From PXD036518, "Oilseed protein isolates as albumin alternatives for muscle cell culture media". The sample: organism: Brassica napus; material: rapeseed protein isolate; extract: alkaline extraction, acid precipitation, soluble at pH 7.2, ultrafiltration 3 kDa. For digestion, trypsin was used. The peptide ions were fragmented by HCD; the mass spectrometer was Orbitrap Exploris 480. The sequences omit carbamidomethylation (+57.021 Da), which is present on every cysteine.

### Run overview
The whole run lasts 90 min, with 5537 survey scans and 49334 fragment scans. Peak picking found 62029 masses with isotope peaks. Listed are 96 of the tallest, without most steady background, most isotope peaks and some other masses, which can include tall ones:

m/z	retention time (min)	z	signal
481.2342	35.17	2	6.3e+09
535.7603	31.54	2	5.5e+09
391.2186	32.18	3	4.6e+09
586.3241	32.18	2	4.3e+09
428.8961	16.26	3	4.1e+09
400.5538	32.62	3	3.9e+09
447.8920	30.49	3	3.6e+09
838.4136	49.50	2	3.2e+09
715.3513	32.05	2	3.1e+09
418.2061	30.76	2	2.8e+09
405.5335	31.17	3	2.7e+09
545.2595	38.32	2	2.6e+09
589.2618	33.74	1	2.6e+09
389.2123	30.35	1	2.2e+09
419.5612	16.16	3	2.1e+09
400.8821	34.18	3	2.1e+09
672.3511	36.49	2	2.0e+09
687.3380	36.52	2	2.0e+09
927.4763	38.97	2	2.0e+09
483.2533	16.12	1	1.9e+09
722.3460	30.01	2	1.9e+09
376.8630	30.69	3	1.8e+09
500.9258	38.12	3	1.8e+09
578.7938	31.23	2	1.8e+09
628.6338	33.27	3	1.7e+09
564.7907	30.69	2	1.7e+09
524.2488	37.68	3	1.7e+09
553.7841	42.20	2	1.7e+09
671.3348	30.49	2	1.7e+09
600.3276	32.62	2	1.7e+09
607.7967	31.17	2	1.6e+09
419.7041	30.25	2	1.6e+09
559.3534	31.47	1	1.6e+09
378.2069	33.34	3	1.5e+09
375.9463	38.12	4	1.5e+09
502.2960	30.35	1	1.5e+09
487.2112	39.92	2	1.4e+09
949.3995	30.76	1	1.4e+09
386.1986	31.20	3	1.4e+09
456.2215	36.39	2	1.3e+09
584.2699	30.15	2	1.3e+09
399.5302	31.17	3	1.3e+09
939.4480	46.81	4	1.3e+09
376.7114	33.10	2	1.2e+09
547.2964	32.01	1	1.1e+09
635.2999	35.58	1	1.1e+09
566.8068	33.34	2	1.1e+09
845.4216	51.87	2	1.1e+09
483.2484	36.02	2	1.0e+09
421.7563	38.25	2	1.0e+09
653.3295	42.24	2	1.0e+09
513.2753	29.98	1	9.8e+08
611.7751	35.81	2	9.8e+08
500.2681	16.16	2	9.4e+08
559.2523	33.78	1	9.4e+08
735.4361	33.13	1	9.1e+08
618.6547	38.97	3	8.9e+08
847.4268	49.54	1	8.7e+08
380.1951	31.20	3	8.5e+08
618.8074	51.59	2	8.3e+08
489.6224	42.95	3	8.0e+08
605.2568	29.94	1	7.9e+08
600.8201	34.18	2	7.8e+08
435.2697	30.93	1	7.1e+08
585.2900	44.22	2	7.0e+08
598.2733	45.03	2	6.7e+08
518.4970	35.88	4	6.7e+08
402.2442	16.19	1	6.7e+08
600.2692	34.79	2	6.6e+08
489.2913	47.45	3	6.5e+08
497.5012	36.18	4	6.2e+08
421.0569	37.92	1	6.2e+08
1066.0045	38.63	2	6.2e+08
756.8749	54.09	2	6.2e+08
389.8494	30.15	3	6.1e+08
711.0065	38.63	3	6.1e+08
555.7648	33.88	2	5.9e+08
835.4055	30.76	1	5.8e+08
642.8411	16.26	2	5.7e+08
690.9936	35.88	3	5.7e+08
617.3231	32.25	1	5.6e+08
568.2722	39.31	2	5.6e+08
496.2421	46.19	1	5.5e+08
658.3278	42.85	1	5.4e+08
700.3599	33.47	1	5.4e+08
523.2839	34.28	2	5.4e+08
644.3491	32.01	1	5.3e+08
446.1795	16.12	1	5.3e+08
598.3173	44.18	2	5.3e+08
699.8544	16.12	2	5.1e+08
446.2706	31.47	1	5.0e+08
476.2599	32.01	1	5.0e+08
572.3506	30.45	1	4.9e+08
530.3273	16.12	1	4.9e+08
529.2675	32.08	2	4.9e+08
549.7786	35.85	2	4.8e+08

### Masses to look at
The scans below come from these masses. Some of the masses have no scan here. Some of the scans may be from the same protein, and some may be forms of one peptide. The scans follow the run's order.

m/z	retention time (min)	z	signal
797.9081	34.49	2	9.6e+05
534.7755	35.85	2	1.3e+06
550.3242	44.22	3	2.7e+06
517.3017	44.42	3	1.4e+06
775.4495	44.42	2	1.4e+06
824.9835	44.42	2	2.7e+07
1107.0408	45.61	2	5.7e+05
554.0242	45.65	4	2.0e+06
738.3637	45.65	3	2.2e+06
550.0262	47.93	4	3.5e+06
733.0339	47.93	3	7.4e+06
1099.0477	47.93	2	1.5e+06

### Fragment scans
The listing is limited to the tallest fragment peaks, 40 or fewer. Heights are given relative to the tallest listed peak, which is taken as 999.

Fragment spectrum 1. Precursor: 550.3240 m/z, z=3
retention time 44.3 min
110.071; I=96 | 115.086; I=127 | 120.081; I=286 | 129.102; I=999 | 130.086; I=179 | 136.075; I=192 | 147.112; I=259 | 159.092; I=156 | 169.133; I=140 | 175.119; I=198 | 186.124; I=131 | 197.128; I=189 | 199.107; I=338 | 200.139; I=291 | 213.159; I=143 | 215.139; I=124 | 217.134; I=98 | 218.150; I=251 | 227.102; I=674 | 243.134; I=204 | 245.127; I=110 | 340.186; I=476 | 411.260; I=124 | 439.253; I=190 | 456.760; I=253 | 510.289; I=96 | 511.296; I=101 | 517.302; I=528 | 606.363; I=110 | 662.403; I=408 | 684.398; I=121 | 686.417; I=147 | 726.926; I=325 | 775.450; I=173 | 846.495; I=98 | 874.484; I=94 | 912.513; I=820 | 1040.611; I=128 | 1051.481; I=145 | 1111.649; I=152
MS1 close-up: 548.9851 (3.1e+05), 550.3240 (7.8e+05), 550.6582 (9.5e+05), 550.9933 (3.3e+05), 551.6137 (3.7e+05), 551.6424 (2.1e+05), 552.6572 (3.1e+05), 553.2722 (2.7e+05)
Call: VPELVAKPELQNIAK
Assignment confidence: near certain, 99%
Fragment matches:
m/z 129.102: y(1)-H2O
m/z 130.086: y(1)-NH3
m/z 147.112: y(1)
m/z 169.133: a(2)
m/z 197.128: b(2)
m/z 200.139: y(2)-H2O
m/z 218.150: y(2)
m/z 340.186: internal PEL
m/z 411.260: a(4)
m/z 439.253: b(4)
m/z 456.760: y(8)^2
m/z 510.289: internal PELVA
m/z 517.302: y(14)^3
m/z 662.403: y(12)^2
m/z 686.417: y(6)
m/z 726.926: y(13)^2
m/z 775.450: y(14)^2
m/z 912.513: y(8)
m/z 1040.611: y(9)
m/z 1111.649: y(10)

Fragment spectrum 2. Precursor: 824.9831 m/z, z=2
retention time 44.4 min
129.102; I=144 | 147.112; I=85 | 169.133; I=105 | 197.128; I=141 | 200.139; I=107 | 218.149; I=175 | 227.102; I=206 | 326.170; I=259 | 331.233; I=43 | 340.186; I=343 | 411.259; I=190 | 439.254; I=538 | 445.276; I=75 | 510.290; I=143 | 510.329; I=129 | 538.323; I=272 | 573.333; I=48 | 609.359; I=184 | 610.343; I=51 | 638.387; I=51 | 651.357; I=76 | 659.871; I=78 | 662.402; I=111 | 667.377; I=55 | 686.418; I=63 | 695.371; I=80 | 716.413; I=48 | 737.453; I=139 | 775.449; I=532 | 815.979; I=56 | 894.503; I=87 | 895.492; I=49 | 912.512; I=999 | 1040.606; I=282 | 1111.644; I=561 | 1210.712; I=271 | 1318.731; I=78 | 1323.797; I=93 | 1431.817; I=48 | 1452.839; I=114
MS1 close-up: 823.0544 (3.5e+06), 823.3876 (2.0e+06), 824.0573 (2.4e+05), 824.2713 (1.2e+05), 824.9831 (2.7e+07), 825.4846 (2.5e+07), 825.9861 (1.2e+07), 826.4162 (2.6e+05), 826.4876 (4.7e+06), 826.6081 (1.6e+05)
Same neutral mass as scan 1, in a different charge state and at about the same time. Shared peaks include that scan's y(1), y(2), y(6), y(8), y(9), y(10), y(12)^2 and y(14)^2.
Call: VPELVAKPELQNIAK
Assignment confidence: near certain, 99%
Fragment matches:
m/z 129.102: y(1)-H2O
m/z 147.112: y(1)
m/z 169.133: a(2)
m/z 197.128: b(2)
m/z 200.139: y(2)-H2O
m/z 218.149: y(2)
m/z 227.102: internal PE
m/z 326.170: b(3)
m/z 331.233: y(3)
m/z 340.186: internal PEL
m/z 411.259: a(4)
m/z 439.254: b(4)
m/z 445.276: y(4)
m/z 510.290: internal PELVA
m/z 510.329: a(5)
m/z 538.323: b(5)
m/z 573.333: y(5)
m/z 609.359: b(6)
m/z 638.387: internal PELVAK
m/z 651.357: b(12)-NH3^2
m/z 659.871: b(12)^2
m/z 662.402: y(12)^2
m/z 686.418: y(6)
m/z 695.371: internal PELQNI
m/z 716.413: b(13)^2
m/z 737.453: b(7)
m/z 775.449: y(14)^2
m/z 815.979: p-H2O^2
m/z 894.503: y(8)-H2O
m/z 895.492: y(8)-NH3
m/z 912.512: y(8)
m/z 1040.606: y(9)
m/z 1111.644: y(10)
m/z 1210.712: y(11)
m/z 1318.731: b(12)
m/z 1323.797: y(12)
m/z 1431.817: b(13)
m/z 1452.839: y(13)

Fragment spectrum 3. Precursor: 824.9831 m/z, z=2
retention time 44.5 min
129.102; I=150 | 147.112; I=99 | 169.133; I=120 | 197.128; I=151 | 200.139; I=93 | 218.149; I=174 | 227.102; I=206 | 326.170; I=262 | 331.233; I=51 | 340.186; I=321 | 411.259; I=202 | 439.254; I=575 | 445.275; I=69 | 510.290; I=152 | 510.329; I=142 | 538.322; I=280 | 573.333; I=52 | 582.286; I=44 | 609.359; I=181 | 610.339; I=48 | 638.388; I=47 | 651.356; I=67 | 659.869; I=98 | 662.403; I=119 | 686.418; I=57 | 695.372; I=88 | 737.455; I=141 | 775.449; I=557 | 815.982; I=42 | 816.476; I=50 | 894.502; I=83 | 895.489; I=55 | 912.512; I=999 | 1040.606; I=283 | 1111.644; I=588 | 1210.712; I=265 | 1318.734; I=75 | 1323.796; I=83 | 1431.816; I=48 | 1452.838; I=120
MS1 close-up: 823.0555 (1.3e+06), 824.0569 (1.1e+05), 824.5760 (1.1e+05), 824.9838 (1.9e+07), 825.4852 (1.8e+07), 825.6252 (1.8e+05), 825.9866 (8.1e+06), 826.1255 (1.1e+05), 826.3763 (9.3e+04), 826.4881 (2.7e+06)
Same precursor as scan 2 and at about the same time. Shared peaks include that scan's y(8), y(9), y(10), y(11), y(12), y(12)^2, y(13) and y(14)^2.
Call: VPELVAKPELQNIAK
Assignment confidence: near certain, 99%
Fragment matches:
m/z 129.102: y(1)-H2O
m/z 147.112: y(1)
m/z 169.133: a(2)
m/z 197.128: b(2)
m/z 200.139: y(2)-H2O
m/z 218.149: y(2)
m/z 227.102: internal PE
m/z 326.170: b(3)
m/z 331.233: y(3)
m/z 340.186: internal PEL
m/z 411.259: a(4)
m/z 439.254: b(4)
m/z 445.275: y(4)
m/z 510.290: internal PELVA
m/z 510.329: a(5)
m/z 538.322: b(5)
m/z 573.333: y(5)
m/z 582.286: internal PELQN
m/z 609.359: b(6)
m/z 638.388: internal PELVAK
m/z 651.356: b(12)-NH3^2
m/z 659.869: b(12)^2
m/z 662.403: y(12)^2
m/z 686.418: y(6)
m/z 695.372: internal PELQNI
m/z 737.455: b(7)
m/z 775.449: y(14)^2
m/z 815.982: p-H2O^2
m/z 816.476: p-NH3^2
m/z 894.502: y(8)-H2O
m/z 895.489: y(8)-NH3
m/z 912.512: y(8)
m/z 1040.606: y(9)
m/z 1111.644: y(10)
m/z 1210.712: y(11)
m/z 1318.734: b(12)
m/z 1323.796: y(12)
m/z 1431.816: b(13)
m/z 1452.838: y(13)

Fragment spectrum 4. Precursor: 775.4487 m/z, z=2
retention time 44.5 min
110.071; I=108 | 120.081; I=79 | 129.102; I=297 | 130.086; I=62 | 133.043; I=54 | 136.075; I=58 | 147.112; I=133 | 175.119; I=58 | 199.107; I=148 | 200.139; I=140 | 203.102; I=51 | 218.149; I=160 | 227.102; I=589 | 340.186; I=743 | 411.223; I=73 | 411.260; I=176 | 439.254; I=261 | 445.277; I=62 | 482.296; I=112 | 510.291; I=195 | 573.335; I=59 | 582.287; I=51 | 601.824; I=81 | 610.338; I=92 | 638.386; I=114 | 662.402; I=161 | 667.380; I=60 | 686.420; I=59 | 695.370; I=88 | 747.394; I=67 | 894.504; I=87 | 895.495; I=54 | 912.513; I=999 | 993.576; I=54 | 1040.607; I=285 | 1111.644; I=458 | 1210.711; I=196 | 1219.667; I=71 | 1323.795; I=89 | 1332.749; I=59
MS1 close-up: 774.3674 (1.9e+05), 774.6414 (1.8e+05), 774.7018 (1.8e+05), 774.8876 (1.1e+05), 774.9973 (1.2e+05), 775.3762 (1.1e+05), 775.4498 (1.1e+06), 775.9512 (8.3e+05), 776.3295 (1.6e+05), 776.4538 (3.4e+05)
Against scan 1, this peptide measures about 99.07 Da lighter. Shared peaks include scan 1's y(1), y(2), y(6), y(8), y(9), y(10) and y(12)^2. Moved by the same mass: scan 1's b(4) to 340.186 (b(3) here).
Call: PELVAKPELQNIAK
Assignment confidence: near certain, 99%
Fragment matches:
m/z 129.102: y(1)-H2O
m/z 130.086: y(1)-NH3
m/z 147.112: y(1)
m/z 199.107: a(2)
m/z 200.139: y(2)-H2O
m/z 218.149: y(2)
m/z 227.102: b(2)
m/z 340.186: b(3)
m/z 411.260: a(4)
m/z 439.254: b(4)
m/z 445.277: y(4)
m/z 482.296: a(5)
m/z 510.291: b(5)
m/z 573.335: y(5)
m/z 582.287: internal PELQN
m/z 601.824: b(11)-NH3^2
m/z 610.338: b(11)^2
m/z 638.386: b(6)
m/z 662.402: y(12)^2
m/z 686.420: y(6)
m/z 695.370: internal PELQNI
m/z 894.504: y(8)-H2O
m/z 912.513: y(8)
m/z 1040.607: y(9)
m/z 1111.644: y(10)
m/z 1210.711: y(11)
m/z 1219.667: b(11)
m/z 1323.795: y(12)
m/z 1332.749: b(12)

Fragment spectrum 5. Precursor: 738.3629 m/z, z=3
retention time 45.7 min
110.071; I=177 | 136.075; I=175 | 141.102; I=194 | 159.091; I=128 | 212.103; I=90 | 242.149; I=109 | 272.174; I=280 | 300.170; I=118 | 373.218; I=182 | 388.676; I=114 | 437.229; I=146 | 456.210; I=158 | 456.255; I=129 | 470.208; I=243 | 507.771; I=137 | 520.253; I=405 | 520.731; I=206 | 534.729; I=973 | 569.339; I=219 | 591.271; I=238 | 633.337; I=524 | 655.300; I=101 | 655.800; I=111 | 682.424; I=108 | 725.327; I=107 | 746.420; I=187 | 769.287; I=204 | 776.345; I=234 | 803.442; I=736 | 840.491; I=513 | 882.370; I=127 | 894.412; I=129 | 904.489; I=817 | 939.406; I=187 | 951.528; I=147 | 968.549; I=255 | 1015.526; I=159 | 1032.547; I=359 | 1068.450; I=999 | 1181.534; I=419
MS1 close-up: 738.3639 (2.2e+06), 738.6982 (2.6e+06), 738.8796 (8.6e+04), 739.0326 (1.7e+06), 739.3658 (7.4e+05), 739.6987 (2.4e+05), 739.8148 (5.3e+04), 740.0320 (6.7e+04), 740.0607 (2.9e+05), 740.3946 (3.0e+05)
Call: LWHSHDYEIQTGLLM[Oxidation]TPR
Assignment confidence: near certain, 99%
Fragment matches:
m/z 110.071: imm H
m/z 136.075: imm Y
m/z 159.091: imm W
m/z 242.149: internal IQ
m/z 272.174: y(2)
m/z 300.170: b(2)
m/z 373.218: y(3)
m/z 388.676: b(6)^2
m/z 437.229: b(3)
m/z 456.255: y(4)-CH4SO
m/z 470.208: b(7)^2
m/z 507.771: y(9)-H2O^2
m/z 520.253: y(4)
m/z 534.729: b(8)^2
m/z 569.339: y(5)-CH4SO
m/z 591.271: b(9)^2
m/z 633.337: y(5)
m/z 655.300: b(10)^2
m/z 655.800: b(10)^2+i
m/z 682.424: y(6)-CH4SO
m/z 725.327: b(12)-H2O^2
m/z 746.420: y(6)
m/z 776.345: b(6)
m/z 803.442: y(7)
m/z 840.491: y(8)-CH4SO
m/z 904.489: y(8)
m/z 939.406: b(7)
m/z 968.549: y(9)-CH4SO
m/z 1015.526: y(9)-NH3
m/z 1032.547: y(9)
m/z 1068.450: b(8)
m/z 1181.534: b(9)

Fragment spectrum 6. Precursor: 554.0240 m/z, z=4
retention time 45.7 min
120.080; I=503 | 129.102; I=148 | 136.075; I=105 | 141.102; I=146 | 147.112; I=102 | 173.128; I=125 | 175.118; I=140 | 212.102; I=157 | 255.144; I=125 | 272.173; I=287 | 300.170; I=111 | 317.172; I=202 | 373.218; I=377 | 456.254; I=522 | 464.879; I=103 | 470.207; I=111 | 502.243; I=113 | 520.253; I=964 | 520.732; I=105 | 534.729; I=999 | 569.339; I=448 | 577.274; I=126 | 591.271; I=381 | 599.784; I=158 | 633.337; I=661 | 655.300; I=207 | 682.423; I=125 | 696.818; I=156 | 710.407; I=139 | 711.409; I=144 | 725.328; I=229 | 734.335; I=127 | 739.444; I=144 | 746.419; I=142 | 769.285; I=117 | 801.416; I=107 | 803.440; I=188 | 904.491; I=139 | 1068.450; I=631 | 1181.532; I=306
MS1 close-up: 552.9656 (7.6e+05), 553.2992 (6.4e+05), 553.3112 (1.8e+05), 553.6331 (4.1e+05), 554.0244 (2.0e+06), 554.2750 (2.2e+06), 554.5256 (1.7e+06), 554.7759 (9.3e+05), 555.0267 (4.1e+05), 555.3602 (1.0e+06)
The same neutral mass as scan 5, in a different charge state and at about the same time. Shared peaks include scan 5's b(10)^2, y(2), y(3), y(4), y(5), y(6), y(7) and y(8).
Call: LWHSHDYEIQTGLLM[Oxidation]TPR
Assignment confidence: near certain, 99%
Fragment matches:
m/z 136.075: imm Y
m/z 175.118: y(1)
m/z 255.144: y(2)-NH3
m/z 272.173: y(2)
m/z 300.170: b(2)
m/z 317.172: y(5)^2
m/z 373.218: y(3)
m/z 456.254: y(4)-CH4SO
m/z 470.207: b(7)^2
m/z 502.243: y(4)-H2O
m/z 520.253: y(4)
m/z 534.729: b(8)^2
m/z 569.339: y(5)-CH4SO
m/z 591.271: b(9)^2
m/z 633.337: y(5)
m/z 655.300: b(10)^2
m/z 682.423: y(6)-CH4SO
m/z 696.818: b(11)-H2O^2
m/z 725.328: b(12)-H2O^2
m/z 734.335: b(12)^2
m/z 739.444: y(7)-CH4SO
m/z 746.419: y(6)
m/z 803.440: y(7)
m/z 904.491: y(8)
m/z 1068.450: b(8)
m/z 1181.532: b(9)

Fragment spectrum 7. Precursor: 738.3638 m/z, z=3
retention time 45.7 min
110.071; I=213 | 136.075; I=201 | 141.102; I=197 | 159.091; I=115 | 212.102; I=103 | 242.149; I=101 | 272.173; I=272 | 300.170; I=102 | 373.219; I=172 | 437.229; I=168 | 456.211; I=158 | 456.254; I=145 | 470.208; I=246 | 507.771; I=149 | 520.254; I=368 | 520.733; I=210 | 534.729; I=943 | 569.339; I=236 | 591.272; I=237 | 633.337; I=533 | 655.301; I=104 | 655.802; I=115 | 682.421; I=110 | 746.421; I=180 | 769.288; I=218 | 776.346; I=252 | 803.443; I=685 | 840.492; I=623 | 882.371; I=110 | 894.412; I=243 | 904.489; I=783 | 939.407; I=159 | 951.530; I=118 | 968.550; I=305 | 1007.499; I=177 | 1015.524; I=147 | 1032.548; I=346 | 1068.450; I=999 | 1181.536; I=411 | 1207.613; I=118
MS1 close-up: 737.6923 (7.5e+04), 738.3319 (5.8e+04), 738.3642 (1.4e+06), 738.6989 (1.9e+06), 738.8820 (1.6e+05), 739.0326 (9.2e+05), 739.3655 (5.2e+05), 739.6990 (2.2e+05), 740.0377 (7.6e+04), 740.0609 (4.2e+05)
The same neutral mass as scan 6, at another charge and at about the same time. Shared peaks include that scan's b(10)^2, y(2), y(3), y(4), y(5), y(6), y(7) and y(8).
Call: LWHSHDYEIQTGLLM[Oxidation]TPR
Assignment confidence: near certain, 99%
Fragment matches:
m/z 110.071: imm H
m/z 136.075: imm Y
m/z 159.091: imm W
m/z 242.149: internal IQ
m/z 272.173: y(2)
m/z 300.170: b(2)
m/z 373.219: y(3)
m/z 437.229: b(3)
m/z 456.254: y(4)-CH4SO
m/z 470.208: b(7)^2
m/z 507.771: y(9)-H2O^2
m/z 520.254: y(4)
m/z 534.729: b(8)^2
m/z 569.339: y(5)-CH4SO
m/z 591.272: b(9)^2
m/z 633.337: y(5)
m/z 655.301: b(10)^2
m/z 655.802: b(10)^2+i
m/z 682.421: y(6)-CH4SO
m/z 746.421: y(6)
m/z 776.346: b(6)
m/z 803.443: y(7)
m/z 840.492: y(8)-CH4SO
m/z 904.489: y(8)
m/z 939.407: b(7)
m/z 968.550: y(9)-CH4SO
m/z 1015.524: y(9)-NH3
m/z 1032.548: y(9)
m/z 1068.450: b(8)
m/z 1181.536: b(9)

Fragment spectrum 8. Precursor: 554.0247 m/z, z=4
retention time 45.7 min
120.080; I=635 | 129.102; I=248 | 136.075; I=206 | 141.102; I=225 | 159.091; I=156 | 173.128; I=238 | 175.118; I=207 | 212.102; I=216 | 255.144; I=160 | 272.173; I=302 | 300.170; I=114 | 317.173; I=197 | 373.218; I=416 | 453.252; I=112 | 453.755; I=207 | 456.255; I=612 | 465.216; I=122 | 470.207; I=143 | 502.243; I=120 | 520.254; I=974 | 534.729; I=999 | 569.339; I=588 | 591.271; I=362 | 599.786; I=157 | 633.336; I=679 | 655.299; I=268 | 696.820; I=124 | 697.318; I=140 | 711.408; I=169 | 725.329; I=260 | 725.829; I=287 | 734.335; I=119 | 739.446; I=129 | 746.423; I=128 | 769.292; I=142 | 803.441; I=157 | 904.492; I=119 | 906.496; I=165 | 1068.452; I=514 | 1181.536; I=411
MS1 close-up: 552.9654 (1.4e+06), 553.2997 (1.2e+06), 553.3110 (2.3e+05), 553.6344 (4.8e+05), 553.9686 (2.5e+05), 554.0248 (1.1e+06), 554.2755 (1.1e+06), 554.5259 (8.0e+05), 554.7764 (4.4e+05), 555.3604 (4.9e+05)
The same neutral mass as scan 7, at another charge and at about the same time. Recurring here: that scan's b(10)^2, y(2), y(3), y(4), y(5), y(6), y(7) and y(8).
Call: LWHSHDYEIQTGLLM[Oxidation]TPR
Assignment confidence: near certain, 99%
Fragment matches:
m/z 136.075: imm Y
m/z 159.091: imm W
m/z 175.118: y(1)
m/z 255.144: y(2)-NH3
m/z 272.173: y(2)
m/z 300.170: b(2)
m/z 317.173: y(5)^2
m/z 373.218: y(3)
m/z 456.255: y(4)-CH4SO
m/z 470.207: b(7)^2
m/z 502.243: y(4)-H2O
m/z 520.254: y(4)
m/z 534.729: b(8)^2
m/z 569.339: y(5)-CH4SO
m/z 591.271: b(9)^2
m/z 633.336: y(5)
m/z 655.299: b(10)^2
m/z 696.820: b(11)-H2O^2
m/z 697.318: b(11)-H2O^2+i
m/z 725.329: b(12)-H2O^2
m/z 725.829: b(12)-H2O^2+i
m/z 734.335: b(12)^2
m/z 739.446: y(7)-CH4SO
m/z 746.423: y(6)
m/z 803.441: y(7)
m/z 904.492: y(8)
m/z 1068.452: b(8)
m/z 1181.536: b(9)

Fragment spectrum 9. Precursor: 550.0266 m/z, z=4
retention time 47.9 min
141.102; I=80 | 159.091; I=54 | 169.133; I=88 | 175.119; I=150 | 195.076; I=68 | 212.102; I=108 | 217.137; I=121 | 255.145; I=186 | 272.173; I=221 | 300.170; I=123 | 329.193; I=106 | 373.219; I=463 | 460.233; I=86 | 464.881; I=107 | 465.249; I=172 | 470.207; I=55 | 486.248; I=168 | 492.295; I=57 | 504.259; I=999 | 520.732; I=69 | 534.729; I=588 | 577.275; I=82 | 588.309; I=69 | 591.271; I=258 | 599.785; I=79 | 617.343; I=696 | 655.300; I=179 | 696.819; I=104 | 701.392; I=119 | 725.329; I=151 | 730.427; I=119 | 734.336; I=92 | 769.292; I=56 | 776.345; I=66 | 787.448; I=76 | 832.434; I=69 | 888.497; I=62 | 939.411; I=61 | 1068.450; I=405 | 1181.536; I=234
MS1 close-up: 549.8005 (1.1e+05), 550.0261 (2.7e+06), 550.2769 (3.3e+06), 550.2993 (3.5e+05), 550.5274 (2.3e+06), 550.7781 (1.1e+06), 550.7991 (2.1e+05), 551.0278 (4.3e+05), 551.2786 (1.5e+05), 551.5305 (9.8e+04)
Compared with scan 5, this peptide measures about 15.99 Da lighter. Shared peaks include that scan's b(7)^2, b(8), b(8)^2, b(9), b(9)^2, b(10)^2, y(2) and y(3). Shifted by that mass: scan 5's y(4) to 504.259, y(5) to 617.343, y(6) to 730.427, y(7) to 787.448, y(8) to 888.497.
Call: LWHSHDYEIQTGLLMTPR
Assignment confidence: near certain, 99%
Fragment matches:
m/z 159.091: imm W
m/z 175.119: y(1)
m/z 255.145: y(2)-NH3
m/z 272.173: y(2)
m/z 300.170: b(2)
m/z 373.219: y(3)
m/z 470.207: b(7)^2
m/z 486.248: y(4)-H2O
m/z 504.259: y(4)
m/z 534.729: b(8)^2
m/z 591.271: b(9)^2
m/z 617.343: y(5)
m/z 655.300: b(10)^2
m/z 696.819: b(11)-H2O^2
m/z 725.329: b(12)-H2O^2
m/z 730.427: y(6)
m/z 734.336: b(12)^2
m/z 776.345: b(6)
m/z 787.448: y(7)
m/z 888.497: y(8)
m/z 939.411: b(7)
m/z 1068.450: b(8)
m/z 1181.536: b(9)

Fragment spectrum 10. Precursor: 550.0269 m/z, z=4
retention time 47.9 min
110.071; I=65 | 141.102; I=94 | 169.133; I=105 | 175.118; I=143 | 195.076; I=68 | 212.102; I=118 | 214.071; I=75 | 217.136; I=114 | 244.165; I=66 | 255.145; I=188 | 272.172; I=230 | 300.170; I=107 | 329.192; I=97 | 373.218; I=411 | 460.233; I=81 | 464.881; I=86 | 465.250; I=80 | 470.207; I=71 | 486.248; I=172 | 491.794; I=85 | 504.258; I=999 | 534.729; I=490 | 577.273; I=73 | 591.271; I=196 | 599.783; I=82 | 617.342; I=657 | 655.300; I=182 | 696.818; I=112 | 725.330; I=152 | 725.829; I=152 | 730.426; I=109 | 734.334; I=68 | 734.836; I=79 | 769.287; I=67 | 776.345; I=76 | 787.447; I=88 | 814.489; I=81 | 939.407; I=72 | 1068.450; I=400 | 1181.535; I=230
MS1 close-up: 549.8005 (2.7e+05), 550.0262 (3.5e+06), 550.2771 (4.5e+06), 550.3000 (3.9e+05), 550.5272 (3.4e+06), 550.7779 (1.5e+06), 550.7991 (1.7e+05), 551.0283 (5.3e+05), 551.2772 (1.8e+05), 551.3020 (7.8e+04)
Same precursor as scan 9 and at about the same time. The peaks in common include that scan's b(12)^2, y(1), y(2), y(3), y(4), y(5), y(6) and y(7).
Call: LWHSHDYEIQTGLLMTPR
Assignment confidence: near certain, 99%
Fragment matches:
m/z 110.071: imm H
m/z 175.118: y(1)
m/z 255.145: y(2)-NH3
m/z 272.172: y(2)
m/z 300.170: b(2)
m/z 373.218: y(3)
m/z 470.207: b(7)^2
m/z 486.248: y(4)-H2O
m/z 504.258: y(4)
m/z 534.729: b(8)^2
m/z 591.271: b(9)^2
m/z 617.342: y(5)
m/z 655.300: b(10)^2
m/z 696.818: b(11)-H2O^2
m/z 725.330: b(12)-H2O^2
m/z 725.829: b(12)-H2O^2+i
m/z 730.426: y(6)
m/z 734.334: b(12)^2
m/z 734.836: b(12)^2+i
m/z 776.345: b(6)
m/z 787.447: y(7)
m/z 939.407: b(7)
m/z 1068.450: b(8)
m/z 1181.535: b(9)

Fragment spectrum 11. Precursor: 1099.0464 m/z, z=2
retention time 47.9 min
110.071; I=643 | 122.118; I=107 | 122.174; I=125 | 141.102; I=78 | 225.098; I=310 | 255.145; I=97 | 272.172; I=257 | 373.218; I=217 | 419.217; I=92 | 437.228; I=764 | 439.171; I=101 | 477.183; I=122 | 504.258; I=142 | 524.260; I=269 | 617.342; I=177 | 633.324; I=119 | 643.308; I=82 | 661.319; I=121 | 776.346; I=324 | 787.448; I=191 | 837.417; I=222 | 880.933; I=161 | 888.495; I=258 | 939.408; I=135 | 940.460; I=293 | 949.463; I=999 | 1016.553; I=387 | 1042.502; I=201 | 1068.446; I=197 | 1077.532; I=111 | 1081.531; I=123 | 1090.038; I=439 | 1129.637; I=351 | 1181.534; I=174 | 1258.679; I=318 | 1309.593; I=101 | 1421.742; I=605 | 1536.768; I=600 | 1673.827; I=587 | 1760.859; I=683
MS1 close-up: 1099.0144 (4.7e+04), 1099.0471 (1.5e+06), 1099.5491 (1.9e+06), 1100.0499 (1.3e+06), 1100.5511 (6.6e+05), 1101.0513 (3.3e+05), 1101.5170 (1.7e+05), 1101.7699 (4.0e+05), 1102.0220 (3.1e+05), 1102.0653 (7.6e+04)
Same neutral mass as scan 10, in a different charge state and at about the same time. Shared peaks include that scan's b(7), b(8), b(9), y(2), y(3), y(4), y(5) and y(7).
Call: LWHSHDYEIQTGLLMTPR
Assignment confidence: near certain, 99%
Fragment matches:
m/z 110.071: imm H
m/z 225.098: internal HS
m/z 255.145: y(2)-NH3
m/z 272.172: y(2)
m/z 373.218: y(3)
m/z 419.217: b(3)-H2O
m/z 437.228: b(3)
m/z 477.183: internal HSHD
m/z 504.258: y(4)
m/z 524.260: b(4)
m/z 617.342: y(5)
m/z 633.324: a(5)
m/z 643.308: b(5)-H2O
m/z 661.319: b(5)
m/z 776.346: b(6)
m/z 787.448: y(7)
m/z 837.417: y(14)^2
m/z 880.933: y(15)^2
m/z 888.495: y(8)
m/z 939.408: b(7)
m/z 940.460: y(16)-H2O^2
m/z 949.463: y(16)^2
m/z 1016.553: y(9)
m/z 1042.502: y(17)^2
m/z 1068.446: b(8)
m/z 1090.038: p-H2O^2
m/z 1129.637: y(10)
m/z 1181.534: b(9)
m/z 1258.679: y(11)
m/z 1309.593: b(10)
m/z 1421.742: y(12)
m/z 1536.768: y(13)
m/z 1673.827: y(14)
m/z 1760.859: y(15)

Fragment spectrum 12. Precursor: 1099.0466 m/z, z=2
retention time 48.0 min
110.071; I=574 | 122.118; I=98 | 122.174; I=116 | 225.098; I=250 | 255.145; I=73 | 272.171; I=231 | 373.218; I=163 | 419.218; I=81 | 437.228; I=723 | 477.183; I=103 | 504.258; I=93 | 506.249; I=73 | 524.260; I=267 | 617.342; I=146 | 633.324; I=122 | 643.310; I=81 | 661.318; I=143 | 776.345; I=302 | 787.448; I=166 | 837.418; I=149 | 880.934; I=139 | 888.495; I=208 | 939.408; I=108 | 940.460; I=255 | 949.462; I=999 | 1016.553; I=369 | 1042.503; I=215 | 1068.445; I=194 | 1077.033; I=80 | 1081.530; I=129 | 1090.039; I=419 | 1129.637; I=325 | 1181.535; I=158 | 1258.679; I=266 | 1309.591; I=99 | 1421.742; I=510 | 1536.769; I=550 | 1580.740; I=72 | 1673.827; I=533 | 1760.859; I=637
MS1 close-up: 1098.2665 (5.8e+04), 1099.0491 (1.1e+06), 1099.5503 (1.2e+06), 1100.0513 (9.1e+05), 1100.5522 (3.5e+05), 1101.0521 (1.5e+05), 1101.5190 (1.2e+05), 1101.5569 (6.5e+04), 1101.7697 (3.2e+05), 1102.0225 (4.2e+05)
The same neutral mass as scan 10, at another charge and at about the same time. The peaks in common include that scan's b(7), b(8), b(9), y(2), y(3), y(4), y(5) and y(7).
Call: LWHSHDYEIQTGLLMTPR
Assignment confidence: near certain, 99%
Fragment matches:
m/z 110.071: imm H
m/z 225.098: internal HS
m/z 255.145: y(2)-NH3
m/z 272.171: y(2)
m/z 373.218: y(3)
m/z 419.218: b(3)-H2O
m/z 437.228: b(3)
m/z 477.183: internal HSHD
m/z 504.258: y(4)
m/z 506.249: b(4)-H2O
m/z 524.260: b(4)
m/z 617.342: y(5)
m/z 633.324: a(5)
m/z 643.310: b(5)-H2O
m/z 661.318: b(5)
m/z 776.345: b(6)
m/z 787.448: y(7)
m/z 837.418: y(14)^2
m/z 880.934: y(15)^2
m/z 888.495: y(8)
m/z 939.408: b(7)
m/z 940.460: y(16)-H2O^2
m/z 949.462: y(16)^2
m/z 1016.553: y(9)
m/z 1042.503: y(17)^2
m/z 1068.445: b(8)
m/z 1090.039: p-H2O^2
m/z 1129.637: y(10)
m/z 1181.535: b(9)
m/z 1258.679: y(11)
m/z 1309.591: b(10)
m/z 1421.742: y(12)
m/z 1536.769: y(13)
m/z 1580.740: b(13)
m/z 1673.827: y(14)
m/z 1760.859: y(15)

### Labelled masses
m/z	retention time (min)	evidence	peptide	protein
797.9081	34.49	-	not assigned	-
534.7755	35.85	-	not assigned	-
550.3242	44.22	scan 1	VPELVAKPELQNIAK	BnaAnng05720D protein (A0A078HPD4)
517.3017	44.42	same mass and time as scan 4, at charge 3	PELVAKPELQNIAK	BnaAnng05720D protein (A0A078HPD4)
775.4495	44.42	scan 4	PELVAKPELQNIAK	BnaAnng05720D protein (A0A078HPD4)
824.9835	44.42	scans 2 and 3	VPELVAKPELQNIAK	BnaAnng05720D protein (A0A078HPD4)
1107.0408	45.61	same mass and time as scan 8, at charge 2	LWHSHDYEIQTGLLM[Oxidation]TPR	BnaAnng05720D protein (A0A078HPD4)
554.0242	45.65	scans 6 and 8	LWHSHDYEIQTGLLM[Oxidation]TPR	BnaAnng05720D protein (A0A078HPD4)
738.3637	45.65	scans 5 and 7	LWHSHDYEIQTGLLM[Oxidation]TPR	BnaAnng05720D protein (A0A078HPD4)
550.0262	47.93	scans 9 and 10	LWHSHDYEIQTGLLMTPR	BnaAnng05720D protein (A0A078HPD4)
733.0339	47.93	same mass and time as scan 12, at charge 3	LWHSHDYEIQTGLLMTPR	BnaAnng05720D protein (A0A078HPD4)
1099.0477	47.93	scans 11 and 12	LWHSHDYEIQTGLLMTPR	BnaAnng05720D protein (A0A078HPD4)

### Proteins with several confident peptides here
- Scans 1, 2, 3, 4, 5, 6, 7, 8, 9, 10, 11 and 12: 3 peptides of BnaAnng05720D protein (BnaAnng05720D, A0A078HPD4). These scans cover residues 116-148 of its 246 residues.